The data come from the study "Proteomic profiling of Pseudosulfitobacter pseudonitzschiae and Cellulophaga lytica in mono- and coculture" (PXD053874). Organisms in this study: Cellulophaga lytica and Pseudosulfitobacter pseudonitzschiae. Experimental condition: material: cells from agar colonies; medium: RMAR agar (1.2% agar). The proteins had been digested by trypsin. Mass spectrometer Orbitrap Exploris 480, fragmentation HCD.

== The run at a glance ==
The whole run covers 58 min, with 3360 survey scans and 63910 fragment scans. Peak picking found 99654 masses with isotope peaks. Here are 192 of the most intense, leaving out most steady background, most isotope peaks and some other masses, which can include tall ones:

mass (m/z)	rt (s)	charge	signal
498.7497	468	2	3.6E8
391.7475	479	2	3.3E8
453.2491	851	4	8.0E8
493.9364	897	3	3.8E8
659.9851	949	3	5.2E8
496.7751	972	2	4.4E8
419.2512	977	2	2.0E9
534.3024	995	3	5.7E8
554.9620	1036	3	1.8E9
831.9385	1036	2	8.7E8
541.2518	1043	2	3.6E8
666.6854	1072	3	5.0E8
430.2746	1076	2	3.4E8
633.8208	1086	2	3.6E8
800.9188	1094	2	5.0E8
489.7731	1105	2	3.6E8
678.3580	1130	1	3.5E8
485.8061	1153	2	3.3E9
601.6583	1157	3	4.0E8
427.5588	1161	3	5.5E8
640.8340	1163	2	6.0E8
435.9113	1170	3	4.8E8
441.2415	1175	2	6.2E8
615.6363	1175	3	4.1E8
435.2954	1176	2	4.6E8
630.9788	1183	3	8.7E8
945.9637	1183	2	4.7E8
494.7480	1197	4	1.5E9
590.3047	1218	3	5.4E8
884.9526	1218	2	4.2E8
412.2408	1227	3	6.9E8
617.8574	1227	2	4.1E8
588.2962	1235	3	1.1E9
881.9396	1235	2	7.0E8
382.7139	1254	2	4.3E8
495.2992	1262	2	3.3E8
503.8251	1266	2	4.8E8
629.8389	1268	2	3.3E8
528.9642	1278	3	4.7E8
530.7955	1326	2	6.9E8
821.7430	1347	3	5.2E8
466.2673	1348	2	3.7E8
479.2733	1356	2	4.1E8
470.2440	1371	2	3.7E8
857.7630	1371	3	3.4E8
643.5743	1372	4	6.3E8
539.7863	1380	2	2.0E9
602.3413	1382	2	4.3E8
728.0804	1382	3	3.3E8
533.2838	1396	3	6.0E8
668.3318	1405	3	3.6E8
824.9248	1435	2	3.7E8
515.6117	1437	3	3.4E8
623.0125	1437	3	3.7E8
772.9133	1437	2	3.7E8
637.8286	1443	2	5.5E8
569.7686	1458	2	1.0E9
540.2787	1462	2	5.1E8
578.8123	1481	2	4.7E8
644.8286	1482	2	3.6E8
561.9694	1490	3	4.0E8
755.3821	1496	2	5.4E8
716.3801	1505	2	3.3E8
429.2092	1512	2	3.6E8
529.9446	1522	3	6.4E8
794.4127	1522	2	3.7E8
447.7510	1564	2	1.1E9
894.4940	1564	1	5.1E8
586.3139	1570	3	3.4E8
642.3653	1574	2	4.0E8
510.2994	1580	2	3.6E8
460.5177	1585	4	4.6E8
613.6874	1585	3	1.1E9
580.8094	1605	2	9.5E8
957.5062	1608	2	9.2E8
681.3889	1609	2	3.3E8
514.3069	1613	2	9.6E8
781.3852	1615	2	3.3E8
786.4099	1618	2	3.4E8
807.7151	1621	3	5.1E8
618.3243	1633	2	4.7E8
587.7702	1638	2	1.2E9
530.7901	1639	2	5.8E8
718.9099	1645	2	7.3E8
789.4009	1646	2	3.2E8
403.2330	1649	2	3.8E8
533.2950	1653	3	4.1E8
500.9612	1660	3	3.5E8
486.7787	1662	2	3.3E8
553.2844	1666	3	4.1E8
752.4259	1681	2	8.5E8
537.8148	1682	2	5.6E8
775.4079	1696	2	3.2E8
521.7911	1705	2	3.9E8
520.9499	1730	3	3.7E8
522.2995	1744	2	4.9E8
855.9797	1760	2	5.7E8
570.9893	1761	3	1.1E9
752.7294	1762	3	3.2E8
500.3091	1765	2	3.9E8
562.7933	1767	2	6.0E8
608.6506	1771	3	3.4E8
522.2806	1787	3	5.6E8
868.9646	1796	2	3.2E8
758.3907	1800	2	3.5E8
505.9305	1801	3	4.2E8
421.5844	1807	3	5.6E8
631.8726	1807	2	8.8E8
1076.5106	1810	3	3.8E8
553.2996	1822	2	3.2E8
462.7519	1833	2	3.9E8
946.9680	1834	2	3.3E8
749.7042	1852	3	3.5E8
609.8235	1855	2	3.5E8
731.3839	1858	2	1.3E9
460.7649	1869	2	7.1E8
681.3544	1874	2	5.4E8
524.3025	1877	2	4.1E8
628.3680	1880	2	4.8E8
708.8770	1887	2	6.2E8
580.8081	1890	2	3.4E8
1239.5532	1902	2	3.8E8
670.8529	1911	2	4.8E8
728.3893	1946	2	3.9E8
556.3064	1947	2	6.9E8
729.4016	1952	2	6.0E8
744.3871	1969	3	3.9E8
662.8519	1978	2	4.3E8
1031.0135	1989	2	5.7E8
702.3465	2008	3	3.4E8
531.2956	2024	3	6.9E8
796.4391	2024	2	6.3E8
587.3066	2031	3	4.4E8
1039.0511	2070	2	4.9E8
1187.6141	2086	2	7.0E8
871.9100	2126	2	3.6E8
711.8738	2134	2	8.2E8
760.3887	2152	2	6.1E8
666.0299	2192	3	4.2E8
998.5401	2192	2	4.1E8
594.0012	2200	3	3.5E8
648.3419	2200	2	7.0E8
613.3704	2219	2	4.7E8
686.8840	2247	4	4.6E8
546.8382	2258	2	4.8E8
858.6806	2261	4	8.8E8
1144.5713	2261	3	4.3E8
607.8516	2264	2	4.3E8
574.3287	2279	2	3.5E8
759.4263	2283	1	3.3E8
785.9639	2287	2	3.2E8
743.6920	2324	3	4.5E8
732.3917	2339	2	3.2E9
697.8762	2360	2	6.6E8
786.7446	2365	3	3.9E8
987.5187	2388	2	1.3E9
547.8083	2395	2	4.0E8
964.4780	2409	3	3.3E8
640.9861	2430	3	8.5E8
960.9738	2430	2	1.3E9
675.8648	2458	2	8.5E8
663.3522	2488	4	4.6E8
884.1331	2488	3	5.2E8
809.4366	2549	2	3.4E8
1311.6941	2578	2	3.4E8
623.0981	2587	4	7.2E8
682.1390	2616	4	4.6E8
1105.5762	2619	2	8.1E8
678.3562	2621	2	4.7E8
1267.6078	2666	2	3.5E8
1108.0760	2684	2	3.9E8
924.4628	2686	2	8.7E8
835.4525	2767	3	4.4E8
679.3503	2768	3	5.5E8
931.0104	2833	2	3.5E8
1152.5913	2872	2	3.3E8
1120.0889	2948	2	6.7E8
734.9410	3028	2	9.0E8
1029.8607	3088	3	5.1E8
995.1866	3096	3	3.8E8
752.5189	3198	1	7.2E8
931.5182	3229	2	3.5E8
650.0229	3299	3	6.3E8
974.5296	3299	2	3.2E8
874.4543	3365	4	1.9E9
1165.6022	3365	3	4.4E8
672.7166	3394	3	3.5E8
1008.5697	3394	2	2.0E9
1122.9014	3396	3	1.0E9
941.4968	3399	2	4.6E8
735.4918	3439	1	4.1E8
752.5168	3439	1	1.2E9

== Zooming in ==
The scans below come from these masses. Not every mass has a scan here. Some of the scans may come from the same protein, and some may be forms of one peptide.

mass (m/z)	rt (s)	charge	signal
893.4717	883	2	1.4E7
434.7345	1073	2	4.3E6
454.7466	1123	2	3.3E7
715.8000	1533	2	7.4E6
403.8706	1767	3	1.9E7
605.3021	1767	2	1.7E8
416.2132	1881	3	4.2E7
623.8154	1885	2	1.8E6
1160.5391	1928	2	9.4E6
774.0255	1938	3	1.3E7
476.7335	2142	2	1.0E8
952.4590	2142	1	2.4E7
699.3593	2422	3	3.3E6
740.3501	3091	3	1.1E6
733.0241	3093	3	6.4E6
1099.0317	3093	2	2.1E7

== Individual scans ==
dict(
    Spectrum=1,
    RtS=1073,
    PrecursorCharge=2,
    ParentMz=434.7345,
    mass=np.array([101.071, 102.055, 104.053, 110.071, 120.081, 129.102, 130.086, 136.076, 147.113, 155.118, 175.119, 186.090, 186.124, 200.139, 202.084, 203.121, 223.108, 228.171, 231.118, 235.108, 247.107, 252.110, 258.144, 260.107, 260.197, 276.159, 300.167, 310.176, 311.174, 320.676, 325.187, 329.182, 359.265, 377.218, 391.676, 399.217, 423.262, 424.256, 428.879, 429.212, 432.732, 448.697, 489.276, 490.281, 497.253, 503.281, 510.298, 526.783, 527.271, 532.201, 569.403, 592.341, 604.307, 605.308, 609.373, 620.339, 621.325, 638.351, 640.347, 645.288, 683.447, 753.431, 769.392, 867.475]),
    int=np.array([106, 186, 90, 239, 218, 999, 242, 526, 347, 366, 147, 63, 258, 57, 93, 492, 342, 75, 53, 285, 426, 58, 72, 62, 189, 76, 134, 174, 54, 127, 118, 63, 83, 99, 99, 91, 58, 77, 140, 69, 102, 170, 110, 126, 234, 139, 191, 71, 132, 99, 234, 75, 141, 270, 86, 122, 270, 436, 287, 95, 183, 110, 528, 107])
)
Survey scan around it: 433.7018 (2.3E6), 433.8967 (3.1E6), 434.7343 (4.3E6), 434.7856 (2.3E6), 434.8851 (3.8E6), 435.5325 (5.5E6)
Match: VMQSLYK (confidence 99%)
Assigned peaks: 101.071 Imm-Q | 104.053 Imm-M | 129.102 y1-H2O | 130.086 y1-NH3 | 136.076 Imm-Y | 147.113 y1 | 203.121 a2 | 231.118 b2 | 310.176 y2 | 311.174 int. QSL-H2O | 329.182 int. QSL | 423.262 y3 | 510.298 y4 | 620.339 y5-H2O | 621.325 y5-NH3 | 638.351 y5 | 769.392 y6

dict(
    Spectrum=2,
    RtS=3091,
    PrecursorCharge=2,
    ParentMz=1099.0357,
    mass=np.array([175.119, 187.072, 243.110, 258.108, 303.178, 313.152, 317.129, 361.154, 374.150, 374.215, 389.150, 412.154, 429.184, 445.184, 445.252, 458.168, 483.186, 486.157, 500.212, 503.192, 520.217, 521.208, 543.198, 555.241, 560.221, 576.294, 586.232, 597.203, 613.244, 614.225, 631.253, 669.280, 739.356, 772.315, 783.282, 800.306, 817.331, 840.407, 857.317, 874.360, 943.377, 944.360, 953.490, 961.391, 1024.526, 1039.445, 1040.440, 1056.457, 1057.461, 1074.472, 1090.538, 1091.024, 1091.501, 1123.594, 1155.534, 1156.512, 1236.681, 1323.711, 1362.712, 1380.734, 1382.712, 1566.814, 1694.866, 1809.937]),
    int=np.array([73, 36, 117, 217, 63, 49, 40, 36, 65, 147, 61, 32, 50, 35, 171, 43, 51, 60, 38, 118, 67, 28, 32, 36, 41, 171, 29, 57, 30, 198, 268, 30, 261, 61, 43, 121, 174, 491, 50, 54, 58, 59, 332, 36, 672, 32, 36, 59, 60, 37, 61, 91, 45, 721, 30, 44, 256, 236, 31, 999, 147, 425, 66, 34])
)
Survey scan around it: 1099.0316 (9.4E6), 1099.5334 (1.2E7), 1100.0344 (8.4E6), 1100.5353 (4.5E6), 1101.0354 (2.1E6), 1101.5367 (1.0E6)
Match: ADAMNQWGSIVALTYMAAQR (confidence 99%)
Assigned peaks: 175.119 y1 | 187.072 b2 | 243.110 int. NQ | 258.108 b3 | 303.178 y2 | 317.129 int. AMN | 361.154 a4 | 374.150 int. MNQ | 374.215 y3 | 389.150 b4 | 445.184 int. AMNQ | 445.252 y4 | 503.192 b5 | 576.294 y5 | 613.244 b6-H2O | 614.225 b6-NH3 | 631.253 b6 | 739.356 y6 | 800.306 b7-NH3 | 817.331 b7 | 840.407 y7 | 874.360 b8 | 943.377 b9-H2O | 944.360 b9-NH3 | 953.490 y8 | 961.391 b9 | 1024.526 y9 | 1056.457 b10-H2O | 1057.461 b10-H2O iso1 | 1074.472 b10 | 1123.594 y10 | 1155.534 b11-H2O | 1156.512 b11-NH3 | 1236.681 y11 | 1323.711 y12 | 1362.712 y13-H2O | 1380.734 y13 | 1566.814 y14 | 1694.866 y15

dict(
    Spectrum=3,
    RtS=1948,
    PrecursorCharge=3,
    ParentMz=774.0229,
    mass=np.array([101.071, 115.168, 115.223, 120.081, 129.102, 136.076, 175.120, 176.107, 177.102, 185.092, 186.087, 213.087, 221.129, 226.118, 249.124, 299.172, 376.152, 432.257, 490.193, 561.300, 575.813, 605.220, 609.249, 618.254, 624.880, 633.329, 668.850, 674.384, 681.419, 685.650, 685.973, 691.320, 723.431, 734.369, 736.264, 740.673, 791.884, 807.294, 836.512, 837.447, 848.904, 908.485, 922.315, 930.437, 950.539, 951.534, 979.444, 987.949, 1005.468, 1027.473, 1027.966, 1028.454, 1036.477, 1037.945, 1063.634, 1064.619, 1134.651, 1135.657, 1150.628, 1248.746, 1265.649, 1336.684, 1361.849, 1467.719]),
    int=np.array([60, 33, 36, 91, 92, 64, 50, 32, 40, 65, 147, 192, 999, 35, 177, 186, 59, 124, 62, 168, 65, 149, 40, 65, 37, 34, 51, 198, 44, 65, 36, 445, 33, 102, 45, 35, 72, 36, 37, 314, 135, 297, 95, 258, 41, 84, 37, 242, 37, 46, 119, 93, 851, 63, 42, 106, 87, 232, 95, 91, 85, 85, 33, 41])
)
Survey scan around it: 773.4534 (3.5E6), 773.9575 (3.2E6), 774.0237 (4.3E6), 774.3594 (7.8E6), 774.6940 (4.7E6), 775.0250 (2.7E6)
Match: TFPDYNDMADNKAYLESVAR (confidence 99%)
Assigned peaks: 120.081 Imm-F | 136.076 Imm-Y | 175.120 y1 | 185.092 int. PD-CO | 213.087 int. PD | 221.129 a2 | 249.124 b2 | 376.152 int. PDY | 432.257 y4 | 490.193 int. PDYN | 561.300 y5 | 575.813 y10++ | 605.220 int. PDYND | 633.329 y11++ | 668.850 y12++ | 674.384 y6 | 691.320 y18+++ | 734.369 y13++ | 736.264 int. PDYNDM | 791.884 y14++ | 837.447 y7 | 848.904 y15++ | 908.485 y8 | 930.437 y16++ | 979.444 y17-NH3++ | 987.949 y17++ | 1027.473 y18-H2O++ | 1027.966 y18-NH3++ | 1036.477 y18++ | 1150.628 y10 | 1265.649 y11 | 1336.684 y12 | 1467.719 y13

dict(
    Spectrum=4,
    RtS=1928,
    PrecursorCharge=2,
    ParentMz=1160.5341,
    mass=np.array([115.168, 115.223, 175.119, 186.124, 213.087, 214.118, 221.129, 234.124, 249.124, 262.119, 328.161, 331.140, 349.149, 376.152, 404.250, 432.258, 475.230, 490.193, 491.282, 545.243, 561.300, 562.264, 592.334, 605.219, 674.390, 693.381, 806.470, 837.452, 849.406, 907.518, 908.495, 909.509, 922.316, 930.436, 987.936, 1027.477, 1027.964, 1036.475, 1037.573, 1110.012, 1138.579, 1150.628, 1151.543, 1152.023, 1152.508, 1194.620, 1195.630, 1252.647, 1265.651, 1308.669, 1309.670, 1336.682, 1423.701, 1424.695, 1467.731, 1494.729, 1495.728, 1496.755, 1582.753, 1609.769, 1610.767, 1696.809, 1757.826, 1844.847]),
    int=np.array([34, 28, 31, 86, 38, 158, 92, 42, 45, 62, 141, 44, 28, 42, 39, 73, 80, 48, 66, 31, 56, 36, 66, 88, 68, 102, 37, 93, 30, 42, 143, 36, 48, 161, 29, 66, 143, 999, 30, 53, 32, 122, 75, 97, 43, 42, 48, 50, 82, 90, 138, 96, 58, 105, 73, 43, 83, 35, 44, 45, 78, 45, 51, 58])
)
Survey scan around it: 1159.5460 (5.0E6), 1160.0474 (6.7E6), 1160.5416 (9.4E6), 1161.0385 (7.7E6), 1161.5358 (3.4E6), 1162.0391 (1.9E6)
The same neutral mass as scan 3, at another charge and at about the same time. Recurring here: that scan's y8, y10, y11, y12, y13, y16++, y17++ and y18++.
Match: TFPDYNDMADNKAYLESVAR (confidence 99%)
Assigned peaks: 175.119 y1 | 213.087 int. PD | 221.129 a2 | 249.124 b2 | 328.161 b3-H2O | 376.152 int. PDY | 432.258 y4 | 490.193 int. PDYN | 561.300 y5 | 605.219 int. PDYND | 674.390 y6 | 837.452 y7 | 908.495 y8 | 930.436 y16++ | 987.936 y17++ | 1027.477 y18-H2O++ | 1027.964 y18-NH3++ | 1036.475 y18++ | 1110.012 y19++ | 1150.628 y10 | 1151.543 precursor-H2O++ | 1152.023 precursor-NH3++ | 1265.651 y11 | 1336.682 y12 | 1467.731 y13 | 1582.753 y14 | 1696.809 y15
Probable co-eluting peptide: NVNFSFDADGGGTETLTTSGTVK, 2+, precursor 1159.54. Ions: 214.118 b2 | 404.250 y4 | 475.230 b4 | 491.282 y5 | 562.264 b5 | 592.334 y6 | 693.381 y7 | 907.518 y9 | 1194.620 y12 | 1308.669 y14 | 1423.701 y15 | 1494.729 y16 | 1609.769 y17

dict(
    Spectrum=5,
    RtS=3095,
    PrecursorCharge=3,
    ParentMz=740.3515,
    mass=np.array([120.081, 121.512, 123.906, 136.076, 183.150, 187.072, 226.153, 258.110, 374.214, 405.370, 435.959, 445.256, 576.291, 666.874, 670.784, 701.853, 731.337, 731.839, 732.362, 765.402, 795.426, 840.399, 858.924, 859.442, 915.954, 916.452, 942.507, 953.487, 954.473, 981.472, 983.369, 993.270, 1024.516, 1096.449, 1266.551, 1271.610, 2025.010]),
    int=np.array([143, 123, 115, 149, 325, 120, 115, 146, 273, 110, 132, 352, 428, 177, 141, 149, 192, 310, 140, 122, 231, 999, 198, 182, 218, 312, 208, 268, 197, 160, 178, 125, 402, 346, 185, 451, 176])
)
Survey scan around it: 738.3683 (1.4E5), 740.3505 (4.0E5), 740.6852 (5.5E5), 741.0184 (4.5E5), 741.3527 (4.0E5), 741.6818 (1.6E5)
Match: none found

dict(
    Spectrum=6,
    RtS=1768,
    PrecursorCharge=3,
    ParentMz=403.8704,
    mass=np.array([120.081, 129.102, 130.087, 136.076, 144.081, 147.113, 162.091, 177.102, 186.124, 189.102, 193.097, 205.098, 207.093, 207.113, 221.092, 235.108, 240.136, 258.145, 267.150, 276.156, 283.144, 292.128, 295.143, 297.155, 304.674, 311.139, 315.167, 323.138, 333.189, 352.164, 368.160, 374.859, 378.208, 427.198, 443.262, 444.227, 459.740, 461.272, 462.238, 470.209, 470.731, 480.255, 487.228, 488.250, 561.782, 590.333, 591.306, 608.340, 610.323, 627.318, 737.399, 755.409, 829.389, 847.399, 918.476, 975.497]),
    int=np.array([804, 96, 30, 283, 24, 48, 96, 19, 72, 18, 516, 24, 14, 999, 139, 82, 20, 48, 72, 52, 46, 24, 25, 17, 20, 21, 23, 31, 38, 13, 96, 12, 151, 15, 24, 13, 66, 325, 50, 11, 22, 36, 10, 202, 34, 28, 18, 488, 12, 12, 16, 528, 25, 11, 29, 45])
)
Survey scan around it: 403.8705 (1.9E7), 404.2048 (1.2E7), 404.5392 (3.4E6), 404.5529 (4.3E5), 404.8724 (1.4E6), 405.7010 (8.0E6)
Match: SFGYFFGKEK (confidence 99%)
Assigned peaks: 120.081 Imm-F | 129.102 y1-H2O | 130.087 y1-NH3 | 136.076 Imm-Y | 147.113 y1 | 177.102 int. FG-CO | 186.124 int. GK | 193.097 int. GY-CO | 205.098 int. FG | 207.113 a2 | 221.092 int. GY | 235.108 b2 | 258.145 y2-H2O | 267.150 int. FF-CO | 276.156 y2 | 283.144 int. YF-CO | 292.128 b3 | 295.143 int. FF | 297.155 int. GKE-H2O | 304.674 y5++ | 311.139 int. YF | 315.167 int. GKE | 333.189 int. FGK | 352.164 int. FFG | 368.160 int. FGY | 374.859 y9+++ | 378.208 y6++ | 443.262 y4-H2O | 459.740 y7++ | 461.272 y4 | 462.238 int. FGKE | 488.250 y8++ | 561.782 y9++ | 590.333 y5-H2O | 608.340 y5 | 737.399 y6-H2O | 755.409 y6 | 918.476 y7 | 975.497 y8

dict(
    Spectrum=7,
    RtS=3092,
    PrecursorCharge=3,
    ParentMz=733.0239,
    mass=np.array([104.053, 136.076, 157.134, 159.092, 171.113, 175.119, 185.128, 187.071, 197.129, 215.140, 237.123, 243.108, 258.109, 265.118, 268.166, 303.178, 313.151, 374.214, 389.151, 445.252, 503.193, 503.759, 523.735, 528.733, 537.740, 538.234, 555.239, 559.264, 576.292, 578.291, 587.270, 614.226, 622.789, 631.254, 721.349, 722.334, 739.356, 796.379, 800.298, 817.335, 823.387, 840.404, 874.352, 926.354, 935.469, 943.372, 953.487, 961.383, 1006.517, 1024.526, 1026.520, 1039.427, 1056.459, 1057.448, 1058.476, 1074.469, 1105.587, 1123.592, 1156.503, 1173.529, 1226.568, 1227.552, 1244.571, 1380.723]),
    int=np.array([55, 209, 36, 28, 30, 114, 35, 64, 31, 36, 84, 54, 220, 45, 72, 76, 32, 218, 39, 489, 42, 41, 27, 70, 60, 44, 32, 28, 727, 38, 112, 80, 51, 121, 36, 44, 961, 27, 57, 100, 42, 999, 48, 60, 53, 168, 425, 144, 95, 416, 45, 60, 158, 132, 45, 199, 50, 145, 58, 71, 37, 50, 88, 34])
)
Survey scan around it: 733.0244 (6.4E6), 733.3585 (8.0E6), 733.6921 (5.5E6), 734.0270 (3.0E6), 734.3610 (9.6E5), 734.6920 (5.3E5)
Same neutral mass as scan 2, at another charge and at about the same time. The peaks in common include scan 2's y4, y5, y6, y7, y8, y9, y10 and y13.
Match: ADAMNQWGSIVALTYMAAQR (confidence 99%)
Assigned peaks: 104.053 Imm-M | 136.076 Imm-Y | 157.134 int. AL-CO | 159.092 Imm-W | 171.113 int. VA | 175.119 y1 | 185.128 int. AL | 187.071 b2 | 197.129 int. LT-H2O | 215.140 int. LT | 237.123 int. TY-CO | 243.108 int. NQ | 258.109 b3 | 265.118 int. TY | 303.178 y2 | 374.214 y3 | 389.151 b4 | 445.252 y4 | 503.193 b5 | 503.759 y9-H2O++ | 559.264 y5-NH3 | 576.292 y5 | 614.226 b6-NH3 | 631.254 b6 | 722.334 y6-NH3 | 739.356 y6 | 800.298 b7-NH3 | 817.335 b7 | 840.404 y7 | 874.352 b8 | 935.469 y8-H2O | 943.372 b9-H2O | 953.487 y8 | 961.383 b9 | 1006.517 y9-H2O | 1024.526 y9 | 1056.459 b10-H2O | 1057.448 b10-NH3 | 1074.469 b10 | 1105.587 y10-H2O | 1123.592 y10 | 1156.503 b11-NH3 | 1173.529 b11 | 1226.568 b12-H2O | 1227.552 b12-NH3 | 1244.571 b12 | 1380.723 y13

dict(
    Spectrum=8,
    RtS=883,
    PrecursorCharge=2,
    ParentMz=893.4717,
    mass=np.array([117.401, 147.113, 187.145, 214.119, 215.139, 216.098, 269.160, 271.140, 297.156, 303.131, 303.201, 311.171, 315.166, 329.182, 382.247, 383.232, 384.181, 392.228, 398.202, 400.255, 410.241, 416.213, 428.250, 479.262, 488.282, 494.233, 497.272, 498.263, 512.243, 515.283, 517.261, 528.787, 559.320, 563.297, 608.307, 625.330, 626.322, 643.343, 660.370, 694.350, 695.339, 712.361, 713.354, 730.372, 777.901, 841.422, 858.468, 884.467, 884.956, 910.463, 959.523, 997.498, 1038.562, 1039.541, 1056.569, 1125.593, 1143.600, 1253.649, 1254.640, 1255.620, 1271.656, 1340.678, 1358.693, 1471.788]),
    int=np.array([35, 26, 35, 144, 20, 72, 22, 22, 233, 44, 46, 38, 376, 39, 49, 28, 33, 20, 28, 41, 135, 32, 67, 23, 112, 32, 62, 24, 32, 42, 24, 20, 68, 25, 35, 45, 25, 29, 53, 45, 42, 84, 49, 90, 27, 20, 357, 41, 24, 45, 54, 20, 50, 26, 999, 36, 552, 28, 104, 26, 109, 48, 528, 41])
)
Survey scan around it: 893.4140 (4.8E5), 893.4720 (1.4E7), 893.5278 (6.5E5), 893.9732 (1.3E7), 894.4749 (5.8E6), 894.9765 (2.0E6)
Match: VNTISQSPTPTTAGQGVK (confidence 99%)
Assigned peaks: 147.113 y1 | 187.145 int. TI-CO | 214.119 b2 | 215.139 int. TI | 216.098 int. NT | 297.156 b3-H2O | 303.131 int. SQS | 303.201 y3 | 311.171 int. NTI-H2O | 315.166 b3 | 329.182 int. NTI | 400.255 a4 | 410.241 b4-H2O | 416.213 int. NTIS | 428.250 b4 | 488.282 y5 | 497.272 b5-H2O | 515.283 b5 | 528.787 y11++ | 559.320 y6 | 563.297 y12-H2O++ | 625.330 b6-H2O | 643.343 b6 | 660.370 y7 | 712.361 b7-H2O | 730.372 b7 | 858.468 y9 | 884.467 precursor-H2O++ | 884.956 precursor-NH3++ | 910.463 b9-H2O | 959.523 y10 | 1038.562 y11-H2O | 1039.541 y11-NH3 | 1056.569 y11 | 1125.593 y12-H2O | 1143.600 y12 | 1253.649 y13-H2O | 1254.640 y13-NH3 | 1271.656 y13 | 1340.678 y14-H2O | 1358.693 y14 | 1471.788 y15

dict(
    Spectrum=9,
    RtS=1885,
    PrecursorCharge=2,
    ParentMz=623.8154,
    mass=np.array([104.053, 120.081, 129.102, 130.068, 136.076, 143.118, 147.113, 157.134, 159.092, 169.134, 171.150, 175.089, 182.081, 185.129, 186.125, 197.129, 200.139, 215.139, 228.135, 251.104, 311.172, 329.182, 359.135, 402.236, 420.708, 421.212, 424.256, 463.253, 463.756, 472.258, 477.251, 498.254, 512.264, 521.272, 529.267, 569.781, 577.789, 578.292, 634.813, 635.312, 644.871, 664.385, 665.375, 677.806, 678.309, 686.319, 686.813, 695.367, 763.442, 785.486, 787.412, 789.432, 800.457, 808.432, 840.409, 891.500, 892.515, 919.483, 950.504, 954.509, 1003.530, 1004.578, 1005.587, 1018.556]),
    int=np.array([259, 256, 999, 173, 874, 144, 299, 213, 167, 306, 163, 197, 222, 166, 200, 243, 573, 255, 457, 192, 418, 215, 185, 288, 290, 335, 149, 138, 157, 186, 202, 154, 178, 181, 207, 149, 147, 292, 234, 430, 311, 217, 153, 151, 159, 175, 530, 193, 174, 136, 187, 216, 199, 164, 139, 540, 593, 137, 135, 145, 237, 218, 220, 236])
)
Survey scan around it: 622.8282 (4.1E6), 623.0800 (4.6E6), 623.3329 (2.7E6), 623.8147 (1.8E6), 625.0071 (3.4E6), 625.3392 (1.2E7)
Match: GWDVSALSFHK (confidence 65%)
Assigned peaks: 120.081 Imm-F | 129.102 y1-H2O | 147.113 y1 | 159.092 Imm-W | 359.135 b3 | 789.432 y7 | 1003.530 y9

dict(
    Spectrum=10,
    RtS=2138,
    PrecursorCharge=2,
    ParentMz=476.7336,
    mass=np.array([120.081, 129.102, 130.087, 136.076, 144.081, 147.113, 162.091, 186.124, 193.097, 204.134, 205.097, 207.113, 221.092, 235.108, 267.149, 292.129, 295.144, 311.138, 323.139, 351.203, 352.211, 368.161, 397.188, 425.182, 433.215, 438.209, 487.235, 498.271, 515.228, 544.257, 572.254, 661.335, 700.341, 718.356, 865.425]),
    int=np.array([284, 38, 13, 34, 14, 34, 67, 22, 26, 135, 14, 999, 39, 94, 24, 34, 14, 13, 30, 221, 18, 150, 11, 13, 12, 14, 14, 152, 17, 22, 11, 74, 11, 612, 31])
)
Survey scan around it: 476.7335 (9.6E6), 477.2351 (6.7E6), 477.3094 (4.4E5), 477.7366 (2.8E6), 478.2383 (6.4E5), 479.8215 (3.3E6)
Against scan 6, this peptide measures about 257.14 Da lighter. Recurring here: that scan's b2, b3 and y1. Moved by the same mass: that scan's y4 to 204.134 (y2 here), y5 to 351.203 (y3 here), y6 to 498.271 (y4 here), y7 to 661.335 (y5 here), y8 to 718.356 (y6 here).
Match: SFGYFFGK (confidence 99%)
Assigned peaks: 120.081 Imm-F | 129.102 y1-H2O | 130.087 y1-NH3 | 136.076 Imm-Y | 147.113 y1 | 186.124 y2-H2O | 193.097 int. GY-CO | 204.134 y2 | 205.097 int. FG | 207.113 a2 | 221.092 int. GY | 235.108 b2 | 267.149 int. FF-CO | 292.129 b3 | 295.144 int. FF | 311.138 int. YF | 351.203 y3 | 368.161 int. FGY | 433.215 y7++ | 498.271 y4 | 515.228 int. FGYF | 661.335 y5 | 718.356 y6 | 865.425 y7

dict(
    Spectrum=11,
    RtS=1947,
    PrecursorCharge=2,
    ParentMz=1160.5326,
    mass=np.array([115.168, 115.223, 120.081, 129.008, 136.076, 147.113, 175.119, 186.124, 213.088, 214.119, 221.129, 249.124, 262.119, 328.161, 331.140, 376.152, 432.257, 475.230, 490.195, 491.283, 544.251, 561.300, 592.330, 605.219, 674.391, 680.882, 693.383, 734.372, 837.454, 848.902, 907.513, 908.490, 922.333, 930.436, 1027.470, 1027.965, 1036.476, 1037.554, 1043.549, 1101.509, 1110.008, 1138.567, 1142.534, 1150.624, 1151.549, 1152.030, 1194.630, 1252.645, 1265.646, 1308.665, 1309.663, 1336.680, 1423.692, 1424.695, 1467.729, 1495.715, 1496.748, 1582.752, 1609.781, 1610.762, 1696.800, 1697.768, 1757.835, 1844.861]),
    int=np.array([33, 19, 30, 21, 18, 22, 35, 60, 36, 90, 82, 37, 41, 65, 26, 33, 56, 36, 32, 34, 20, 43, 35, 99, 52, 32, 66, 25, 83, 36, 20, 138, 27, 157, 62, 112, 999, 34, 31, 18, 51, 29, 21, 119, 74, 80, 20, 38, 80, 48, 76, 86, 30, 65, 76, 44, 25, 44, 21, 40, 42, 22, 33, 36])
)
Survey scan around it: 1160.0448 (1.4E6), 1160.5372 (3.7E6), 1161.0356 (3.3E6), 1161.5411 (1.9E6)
Same precursor as scan 4 and at about the same time. The peaks in common include that scan's y11, y12, y13, y14, y15, y16++, y18++ and y19++.
Match: TFPDYNDMADNKAYLESVAR (confidence 99%)
Assigned peaks: 120.081 Imm-F | 136.076 Imm-Y | 175.119 y1 | 213.088 int. PD | 221.129 a2 | 249.124 b2 | 376.152 int. PDY | 432.257 y4 | 490.195 int. PDYN | 561.300 y5 | 605.219 int. PDYND | 674.391 y6 | 734.372 y13++ | 837.454 y7 | 848.902 y15++ | 908.490 y8 | 930.436 y16++ | 1027.470 y18-H2O++ | 1027.965 y18-NH3++ | 1036.476 y18++ | 1110.008 y19++ | 1150.624 y10 | 1152.030 precursor-NH3++ | 1265.646 y11 | 1336.680 y12 | 1467.729 y13 | 1582.752 y14 | 1696.800 y15
Probable co-eluting peptide: NVNFSFDADGGGTETLTTSGTVK, 2+, precursor 1159.54. Ions: 147.113 y1 | 214.119 b2 | 328.161 b3 | 475.230 b4 | 491.283 y5 | 592.330 y6 | 693.383 y7 | 907.513 y9 | 1194.630 y12 | 1308.665 y14 | 1423.692 y15

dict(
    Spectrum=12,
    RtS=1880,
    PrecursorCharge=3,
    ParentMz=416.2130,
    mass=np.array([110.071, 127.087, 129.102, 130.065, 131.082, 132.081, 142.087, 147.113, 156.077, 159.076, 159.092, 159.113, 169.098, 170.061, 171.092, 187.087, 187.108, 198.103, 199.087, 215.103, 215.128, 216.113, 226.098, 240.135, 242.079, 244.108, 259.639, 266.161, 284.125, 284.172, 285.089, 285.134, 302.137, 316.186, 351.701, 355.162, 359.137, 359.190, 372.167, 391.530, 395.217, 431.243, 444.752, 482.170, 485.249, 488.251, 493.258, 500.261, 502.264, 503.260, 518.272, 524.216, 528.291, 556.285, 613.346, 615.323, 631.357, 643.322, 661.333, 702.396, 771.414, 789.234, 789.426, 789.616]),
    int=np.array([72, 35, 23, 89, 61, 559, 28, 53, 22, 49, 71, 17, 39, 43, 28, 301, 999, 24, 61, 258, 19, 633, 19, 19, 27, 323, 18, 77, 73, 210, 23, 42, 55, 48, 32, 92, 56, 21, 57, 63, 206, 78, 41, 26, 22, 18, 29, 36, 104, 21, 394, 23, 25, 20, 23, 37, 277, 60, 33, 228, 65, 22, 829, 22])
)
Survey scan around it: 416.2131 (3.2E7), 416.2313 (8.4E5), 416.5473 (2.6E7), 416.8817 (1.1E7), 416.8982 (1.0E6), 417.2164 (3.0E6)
Match: GWDVSALSFHK (confidence 99%)
Assigned peaks: 110.071 Imm-H | 129.102 y1-H2O | 131.082 int. SA-CO | 147.113 y1 | 159.076 int. SA | 159.092 Imm-W | 159.113 int. VS-CO | 169.098 int. VS-H2O | 187.108 int. VS | 215.103 int. DV | 216.113 a2 | 226.098 b2-H2O | 244.108 b2 | 259.639 y4++ | 266.161 y2-H2O | 284.125 int. DVS-H2O | 284.172 y2 | 285.134 int. FH | 302.137 int. DVS | 316.186 y5++ | 351.701 y6++ | 359.137 b3 | 359.190 int. SALS | 372.167 int. SFH | 395.217 y7++ | 431.243 y3 | 444.752 y8++ | 485.249 int. LSFH | 493.258 y9-H2O++ | 500.261 y4-H2O | 502.264 y9++ | 518.272 y4 | 613.346 y5-H2O | 631.357 y5 | 702.396 y6 | 771.414 y7-H2O | 789.426 y7

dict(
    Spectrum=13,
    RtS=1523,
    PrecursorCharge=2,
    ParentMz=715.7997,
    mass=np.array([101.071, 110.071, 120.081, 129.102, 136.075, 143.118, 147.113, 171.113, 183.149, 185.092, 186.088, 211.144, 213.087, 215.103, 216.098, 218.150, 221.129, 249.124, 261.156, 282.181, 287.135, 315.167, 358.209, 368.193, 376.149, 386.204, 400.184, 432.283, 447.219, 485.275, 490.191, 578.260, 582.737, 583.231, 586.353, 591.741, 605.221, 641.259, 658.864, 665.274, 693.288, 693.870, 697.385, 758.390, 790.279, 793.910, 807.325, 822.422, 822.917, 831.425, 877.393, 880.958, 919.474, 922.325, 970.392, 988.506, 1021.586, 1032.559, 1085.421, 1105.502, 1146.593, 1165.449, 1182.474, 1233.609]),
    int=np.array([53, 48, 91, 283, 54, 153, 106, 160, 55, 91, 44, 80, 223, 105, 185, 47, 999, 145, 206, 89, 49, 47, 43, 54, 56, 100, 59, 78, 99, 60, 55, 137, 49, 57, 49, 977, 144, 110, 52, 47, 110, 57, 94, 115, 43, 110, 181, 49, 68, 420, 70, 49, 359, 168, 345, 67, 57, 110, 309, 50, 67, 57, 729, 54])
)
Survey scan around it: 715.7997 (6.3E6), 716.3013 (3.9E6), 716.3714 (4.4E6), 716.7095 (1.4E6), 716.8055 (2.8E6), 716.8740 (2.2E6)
Against scan 3, this peptide measures about 889.46 Da lighter. The peaks in common include that scan's b2. Moved by the same mass, divided by the ion's charge: scan 3's y12 to 447.219 (y4 here), y13 to 578.260 (y5 here), y18++ to 591.741 (y10++ here).
Match: TFPDYNDMADNK (confidence 99%)
Assigned peaks: 120.081 Imm-F | 129.102 y1-H2O | 136.075 Imm-Y | 147.113 y1 | 185.092 int. PD-CO | 213.087 int. PD | 221.129 a2 | 249.124 b2 | 261.156 y2 | 376.149 int. PDY | 447.219 y4 | 490.191 int. PDYN | 578.260 y5 | 582.737 y10-H2O++ | 583.231 y10-NH3++ | 591.741 y10++ | 605.221 int. PDYND | 665.274 y11++ | 693.288 y6 | 807.325 y7 | 970.392 y8 | 1085.421 y9 | 1165.449 y10-NH3 | 1182.474 y10
Probable co-eluting peptide: VDANLSDDAVTIAK, 2+, precursor 716.37. Ions: 215.103 b2 | 218.150 y2 | 400.184 b4 | 432.283 y4 | 919.474 y9 | 1032.559 y10 | 1146.593 y11

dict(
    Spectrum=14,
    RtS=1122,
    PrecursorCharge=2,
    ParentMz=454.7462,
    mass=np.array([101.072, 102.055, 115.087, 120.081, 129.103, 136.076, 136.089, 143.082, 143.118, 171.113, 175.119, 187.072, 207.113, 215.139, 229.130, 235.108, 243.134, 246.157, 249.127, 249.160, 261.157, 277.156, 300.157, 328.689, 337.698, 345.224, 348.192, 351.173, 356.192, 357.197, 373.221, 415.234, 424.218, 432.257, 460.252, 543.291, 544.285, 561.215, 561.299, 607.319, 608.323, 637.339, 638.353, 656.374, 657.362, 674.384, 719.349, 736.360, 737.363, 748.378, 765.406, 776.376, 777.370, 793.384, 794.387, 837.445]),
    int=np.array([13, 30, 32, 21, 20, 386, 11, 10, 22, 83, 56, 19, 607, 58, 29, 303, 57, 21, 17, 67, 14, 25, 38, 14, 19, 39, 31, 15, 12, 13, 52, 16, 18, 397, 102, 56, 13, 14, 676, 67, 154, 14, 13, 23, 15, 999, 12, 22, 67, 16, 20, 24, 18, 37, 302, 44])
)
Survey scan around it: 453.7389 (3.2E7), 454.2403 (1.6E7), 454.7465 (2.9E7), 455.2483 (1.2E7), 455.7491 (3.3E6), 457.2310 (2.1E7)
Against scan 3, this peptide measures about 1411.57 Da lighter. Shared peaks include that scan's y1, y4, y5, y6 and y7.
Match: AYLESVAR (confidence 99%)
Assigned peaks: 102.055 Imm-E | 136.076 Imm-Y | 175.119 y1 | 207.113 a2 | 215.139 int. LE-CO | 229.130 y2-NH3 | 235.108 b2 | 243.134 int. LE | 246.157 y2 | 249.160 int. YL-CO | 277.156 int. YL | 328.689 y6-H2O++ | 337.698 y6++ | 345.224 y3 | 348.192 b3 | 415.234 y4-NH3 | 432.257 y4 | 543.291 y5-H2O | 561.299 y5 | 656.374 y6-H2O | 657.362 y6-NH3 | 674.384 y6 | 837.445 y7
Probable co-eluting peptide: LGEFSPTR, 2+, precursor 453.74. Ions: 171.113 b2 | 300.157 b3 | 373.221 y3 | 460.252 y4 | 607.319 y5 | 736.360 y6 | 793.384 y7

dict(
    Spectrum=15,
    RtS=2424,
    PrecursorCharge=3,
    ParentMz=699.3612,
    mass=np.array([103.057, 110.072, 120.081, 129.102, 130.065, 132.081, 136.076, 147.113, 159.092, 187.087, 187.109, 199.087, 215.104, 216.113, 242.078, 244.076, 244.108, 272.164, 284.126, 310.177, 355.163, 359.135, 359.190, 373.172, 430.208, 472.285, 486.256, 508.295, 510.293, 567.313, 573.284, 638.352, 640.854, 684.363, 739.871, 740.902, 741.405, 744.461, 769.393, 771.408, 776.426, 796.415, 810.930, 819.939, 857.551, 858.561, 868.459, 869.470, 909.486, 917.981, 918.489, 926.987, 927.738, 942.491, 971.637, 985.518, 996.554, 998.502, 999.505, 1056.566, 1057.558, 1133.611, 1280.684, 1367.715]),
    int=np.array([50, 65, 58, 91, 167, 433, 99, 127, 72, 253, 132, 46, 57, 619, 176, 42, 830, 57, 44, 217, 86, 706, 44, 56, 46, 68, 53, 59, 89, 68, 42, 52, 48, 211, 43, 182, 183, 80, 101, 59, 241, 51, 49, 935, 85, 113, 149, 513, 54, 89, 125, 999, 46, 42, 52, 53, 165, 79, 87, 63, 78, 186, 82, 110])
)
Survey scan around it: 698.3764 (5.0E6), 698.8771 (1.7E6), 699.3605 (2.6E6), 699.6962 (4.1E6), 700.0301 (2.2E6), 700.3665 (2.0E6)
Compared with scan 12, the neutral mass is about 849.44 Da heavier. The peaks in common include scan 12's b2, b3 and y1. Shifted by that mass, divided by the ion's charge: scan 12's y2 to 1133.611 (y9 here), y3 to 1280.684 (y10 here), y4 to 1367.715 (y11 here), y4++ to 684.363 (y11++ here), y5++ to 740.902 (y12++ here).
Match: GWDVSALSFHKVMQSLYK (confidence 99%)
Assigned peaks: 110.072 Imm-H | 120.081 Imm-F | 129.102 y1-H2O | 136.076 Imm-Y | 147.113 y1 | 159.092 Imm-W | 187.109 int. VS | 215.104 int. DV | 216.113 a2 | 244.108 b2 | 272.164 int. SAL | 310.177 y2 | 359.135 b3 | 359.190 int. SALS | 373.172 int. DVSA | 510.293 y4 | 567.313 y9++ | 638.352 y5 | 684.363 y11++ | 740.902 y12++ | 741.405 y12++ iso1 | 769.393 y6 | 776.426 y13++ | 810.930 y14-H2O++ | 819.939 y14++ | 868.459 y7 | 869.470 y15++ | 917.981 y16-H2O++ | 918.489 y16-H2O++ iso1 | 926.987 y16++ | 996.554 y8 | 1133.611 y9 | 1280.684 y10 | 1367.715 y11

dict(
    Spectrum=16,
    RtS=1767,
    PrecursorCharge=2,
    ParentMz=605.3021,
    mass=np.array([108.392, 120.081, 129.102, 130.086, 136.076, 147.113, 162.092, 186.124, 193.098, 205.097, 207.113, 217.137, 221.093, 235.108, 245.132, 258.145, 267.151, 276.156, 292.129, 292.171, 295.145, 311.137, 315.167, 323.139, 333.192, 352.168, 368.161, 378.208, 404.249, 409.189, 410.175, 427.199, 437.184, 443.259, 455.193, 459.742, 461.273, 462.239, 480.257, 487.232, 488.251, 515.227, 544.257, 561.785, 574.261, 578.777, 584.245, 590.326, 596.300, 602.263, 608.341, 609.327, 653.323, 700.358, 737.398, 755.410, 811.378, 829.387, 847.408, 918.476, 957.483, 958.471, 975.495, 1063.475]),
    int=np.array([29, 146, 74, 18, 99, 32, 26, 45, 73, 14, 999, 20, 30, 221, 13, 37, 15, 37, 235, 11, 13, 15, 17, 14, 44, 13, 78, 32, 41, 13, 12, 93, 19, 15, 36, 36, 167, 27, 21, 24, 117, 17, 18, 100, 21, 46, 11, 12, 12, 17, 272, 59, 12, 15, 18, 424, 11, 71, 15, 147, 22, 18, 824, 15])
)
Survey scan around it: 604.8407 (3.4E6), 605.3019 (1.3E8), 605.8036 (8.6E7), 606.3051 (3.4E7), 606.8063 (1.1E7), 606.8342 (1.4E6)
Same neutral mass as scan 6, at another charge and at about the same time. Shared peaks include that scan's y5, y6, y6++, y7, y7++, y8, y8++ and y9++.
Match: SFGYFFGKEK (confidence 99%)
Assigned peaks: 120.081 Imm-F | 129.102 y1-H2O | 130.086 y1-NH3 | 136.076 Imm-Y | 147.113 y1 | 186.124 int. GK | 193.098 int. GY-CO | 205.097 int. FG | 207.113 a2 | 221.093 int. GY | 235.108 b2 | 258.145 y2-H2O | 267.151 int. FF-CO | 276.156 y2 | 292.129 b3 | 295.145 int. FF | 311.137 int. YF | 315.167 int. GKE | 333.192 int. FGK | 352.168 int. FFG | 368.161 int. FGY | 378.208 y6++ | 404.249 y3 | 427.199 a4 | 437.184 b4-H2O | 443.259 y4-H2O | 455.193 b4 | 459.742 y7++ | 461.273 y4 | 462.239 int. FGKE | 480.257 int. FFGK | 488.251 y8++ | 515.227 int. FGYF | 561.785 y9++ | 584.245 b5-H2O | 590.326 y5-H2O | 596.300 precursor-H2O++ | 602.263 b5 | 608.341 y5 | 737.398 y6-H2O | 755.410 y6 | 918.476 y7 | 957.483 y8-H2O | 958.471 y8-NH3 | 975.495 y8

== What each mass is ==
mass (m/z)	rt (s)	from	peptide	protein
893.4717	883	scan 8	VNTISQSPTPTTAGQGVK	Enoyl-[acyl-carrier-protein] reductase [NADH] (F0RF88)
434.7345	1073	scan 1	VMQSLYK	Enoyl-[acyl-carrier-protein] reductase [NADH] (F0RF88)
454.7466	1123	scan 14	AYLESVAR	Enoyl-[acyl-carrier-protein] reductase [NADH] (F0RF88)
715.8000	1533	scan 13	TFPDYNDMADNK	Enoyl-[acyl-carrier-protein] reductase [NADH] (F0RF88)
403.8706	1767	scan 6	SFGYFFGKEK	Enoyl-[acyl-carrier-protein] reductase [NADH] (F0RF88)
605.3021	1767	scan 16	SFGYFFGKEK	Enoyl-[acyl-carrier-protein] reductase [NADH] (F0RF88)
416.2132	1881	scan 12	GWDVSALSFHK	Enoyl-[acyl-carrier-protein] reductase [NADH] (F0RF88)
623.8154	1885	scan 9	GWDVSALSFHK (uncertain)	Enoyl-[acyl-carrier-protein] reductase [NADH] (F0RF88), if the peptide is right
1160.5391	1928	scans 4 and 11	TFPDYNDMADNKAYLESVAR	Enoyl-[acyl-carrier-protein] reductase [NADH] (F0RF88)
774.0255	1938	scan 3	TFPDYNDMADNKAYLESVAR	Enoyl-[acyl-carrier-protein] reductase [NADH] (F0RF88)
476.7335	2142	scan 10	SFGYFFGK	Enoyl-[acyl-carrier-protein] reductase [NADH] (F0RF88)
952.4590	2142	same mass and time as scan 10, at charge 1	SFGYFFGK	Enoyl-[acyl-carrier-protein] reductase [NADH] (F0RF88)
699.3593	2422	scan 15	GWDVSALSFHKVMQSLYK	Enoyl-[acyl-carrier-protein] reductase [NADH] (F0RF88)
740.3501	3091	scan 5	no label	-
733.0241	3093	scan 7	ADAMNQWGSIVALTYMAAQR	Enoyl-[acyl-carrier-protein] reductase [NADH] (F0RF88)
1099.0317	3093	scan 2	ADAMNQWGSIVALTYMAAQR	Enoyl-[acyl-carrier-protein] reductase [NADH] (F0RF88)

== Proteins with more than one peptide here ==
- Scans 1, 2, 3, 4, 6, 7, 8, 10, 11, 12, 13, 14, 15 and 16: 10 peptides of Enoyl-[acyl-carrier-protein] reductase [NADH] (Celly_3288, F0RF88). These scans cover residues 118-185 and 189-206 of its 271 residues. Scan 9 may belong here too.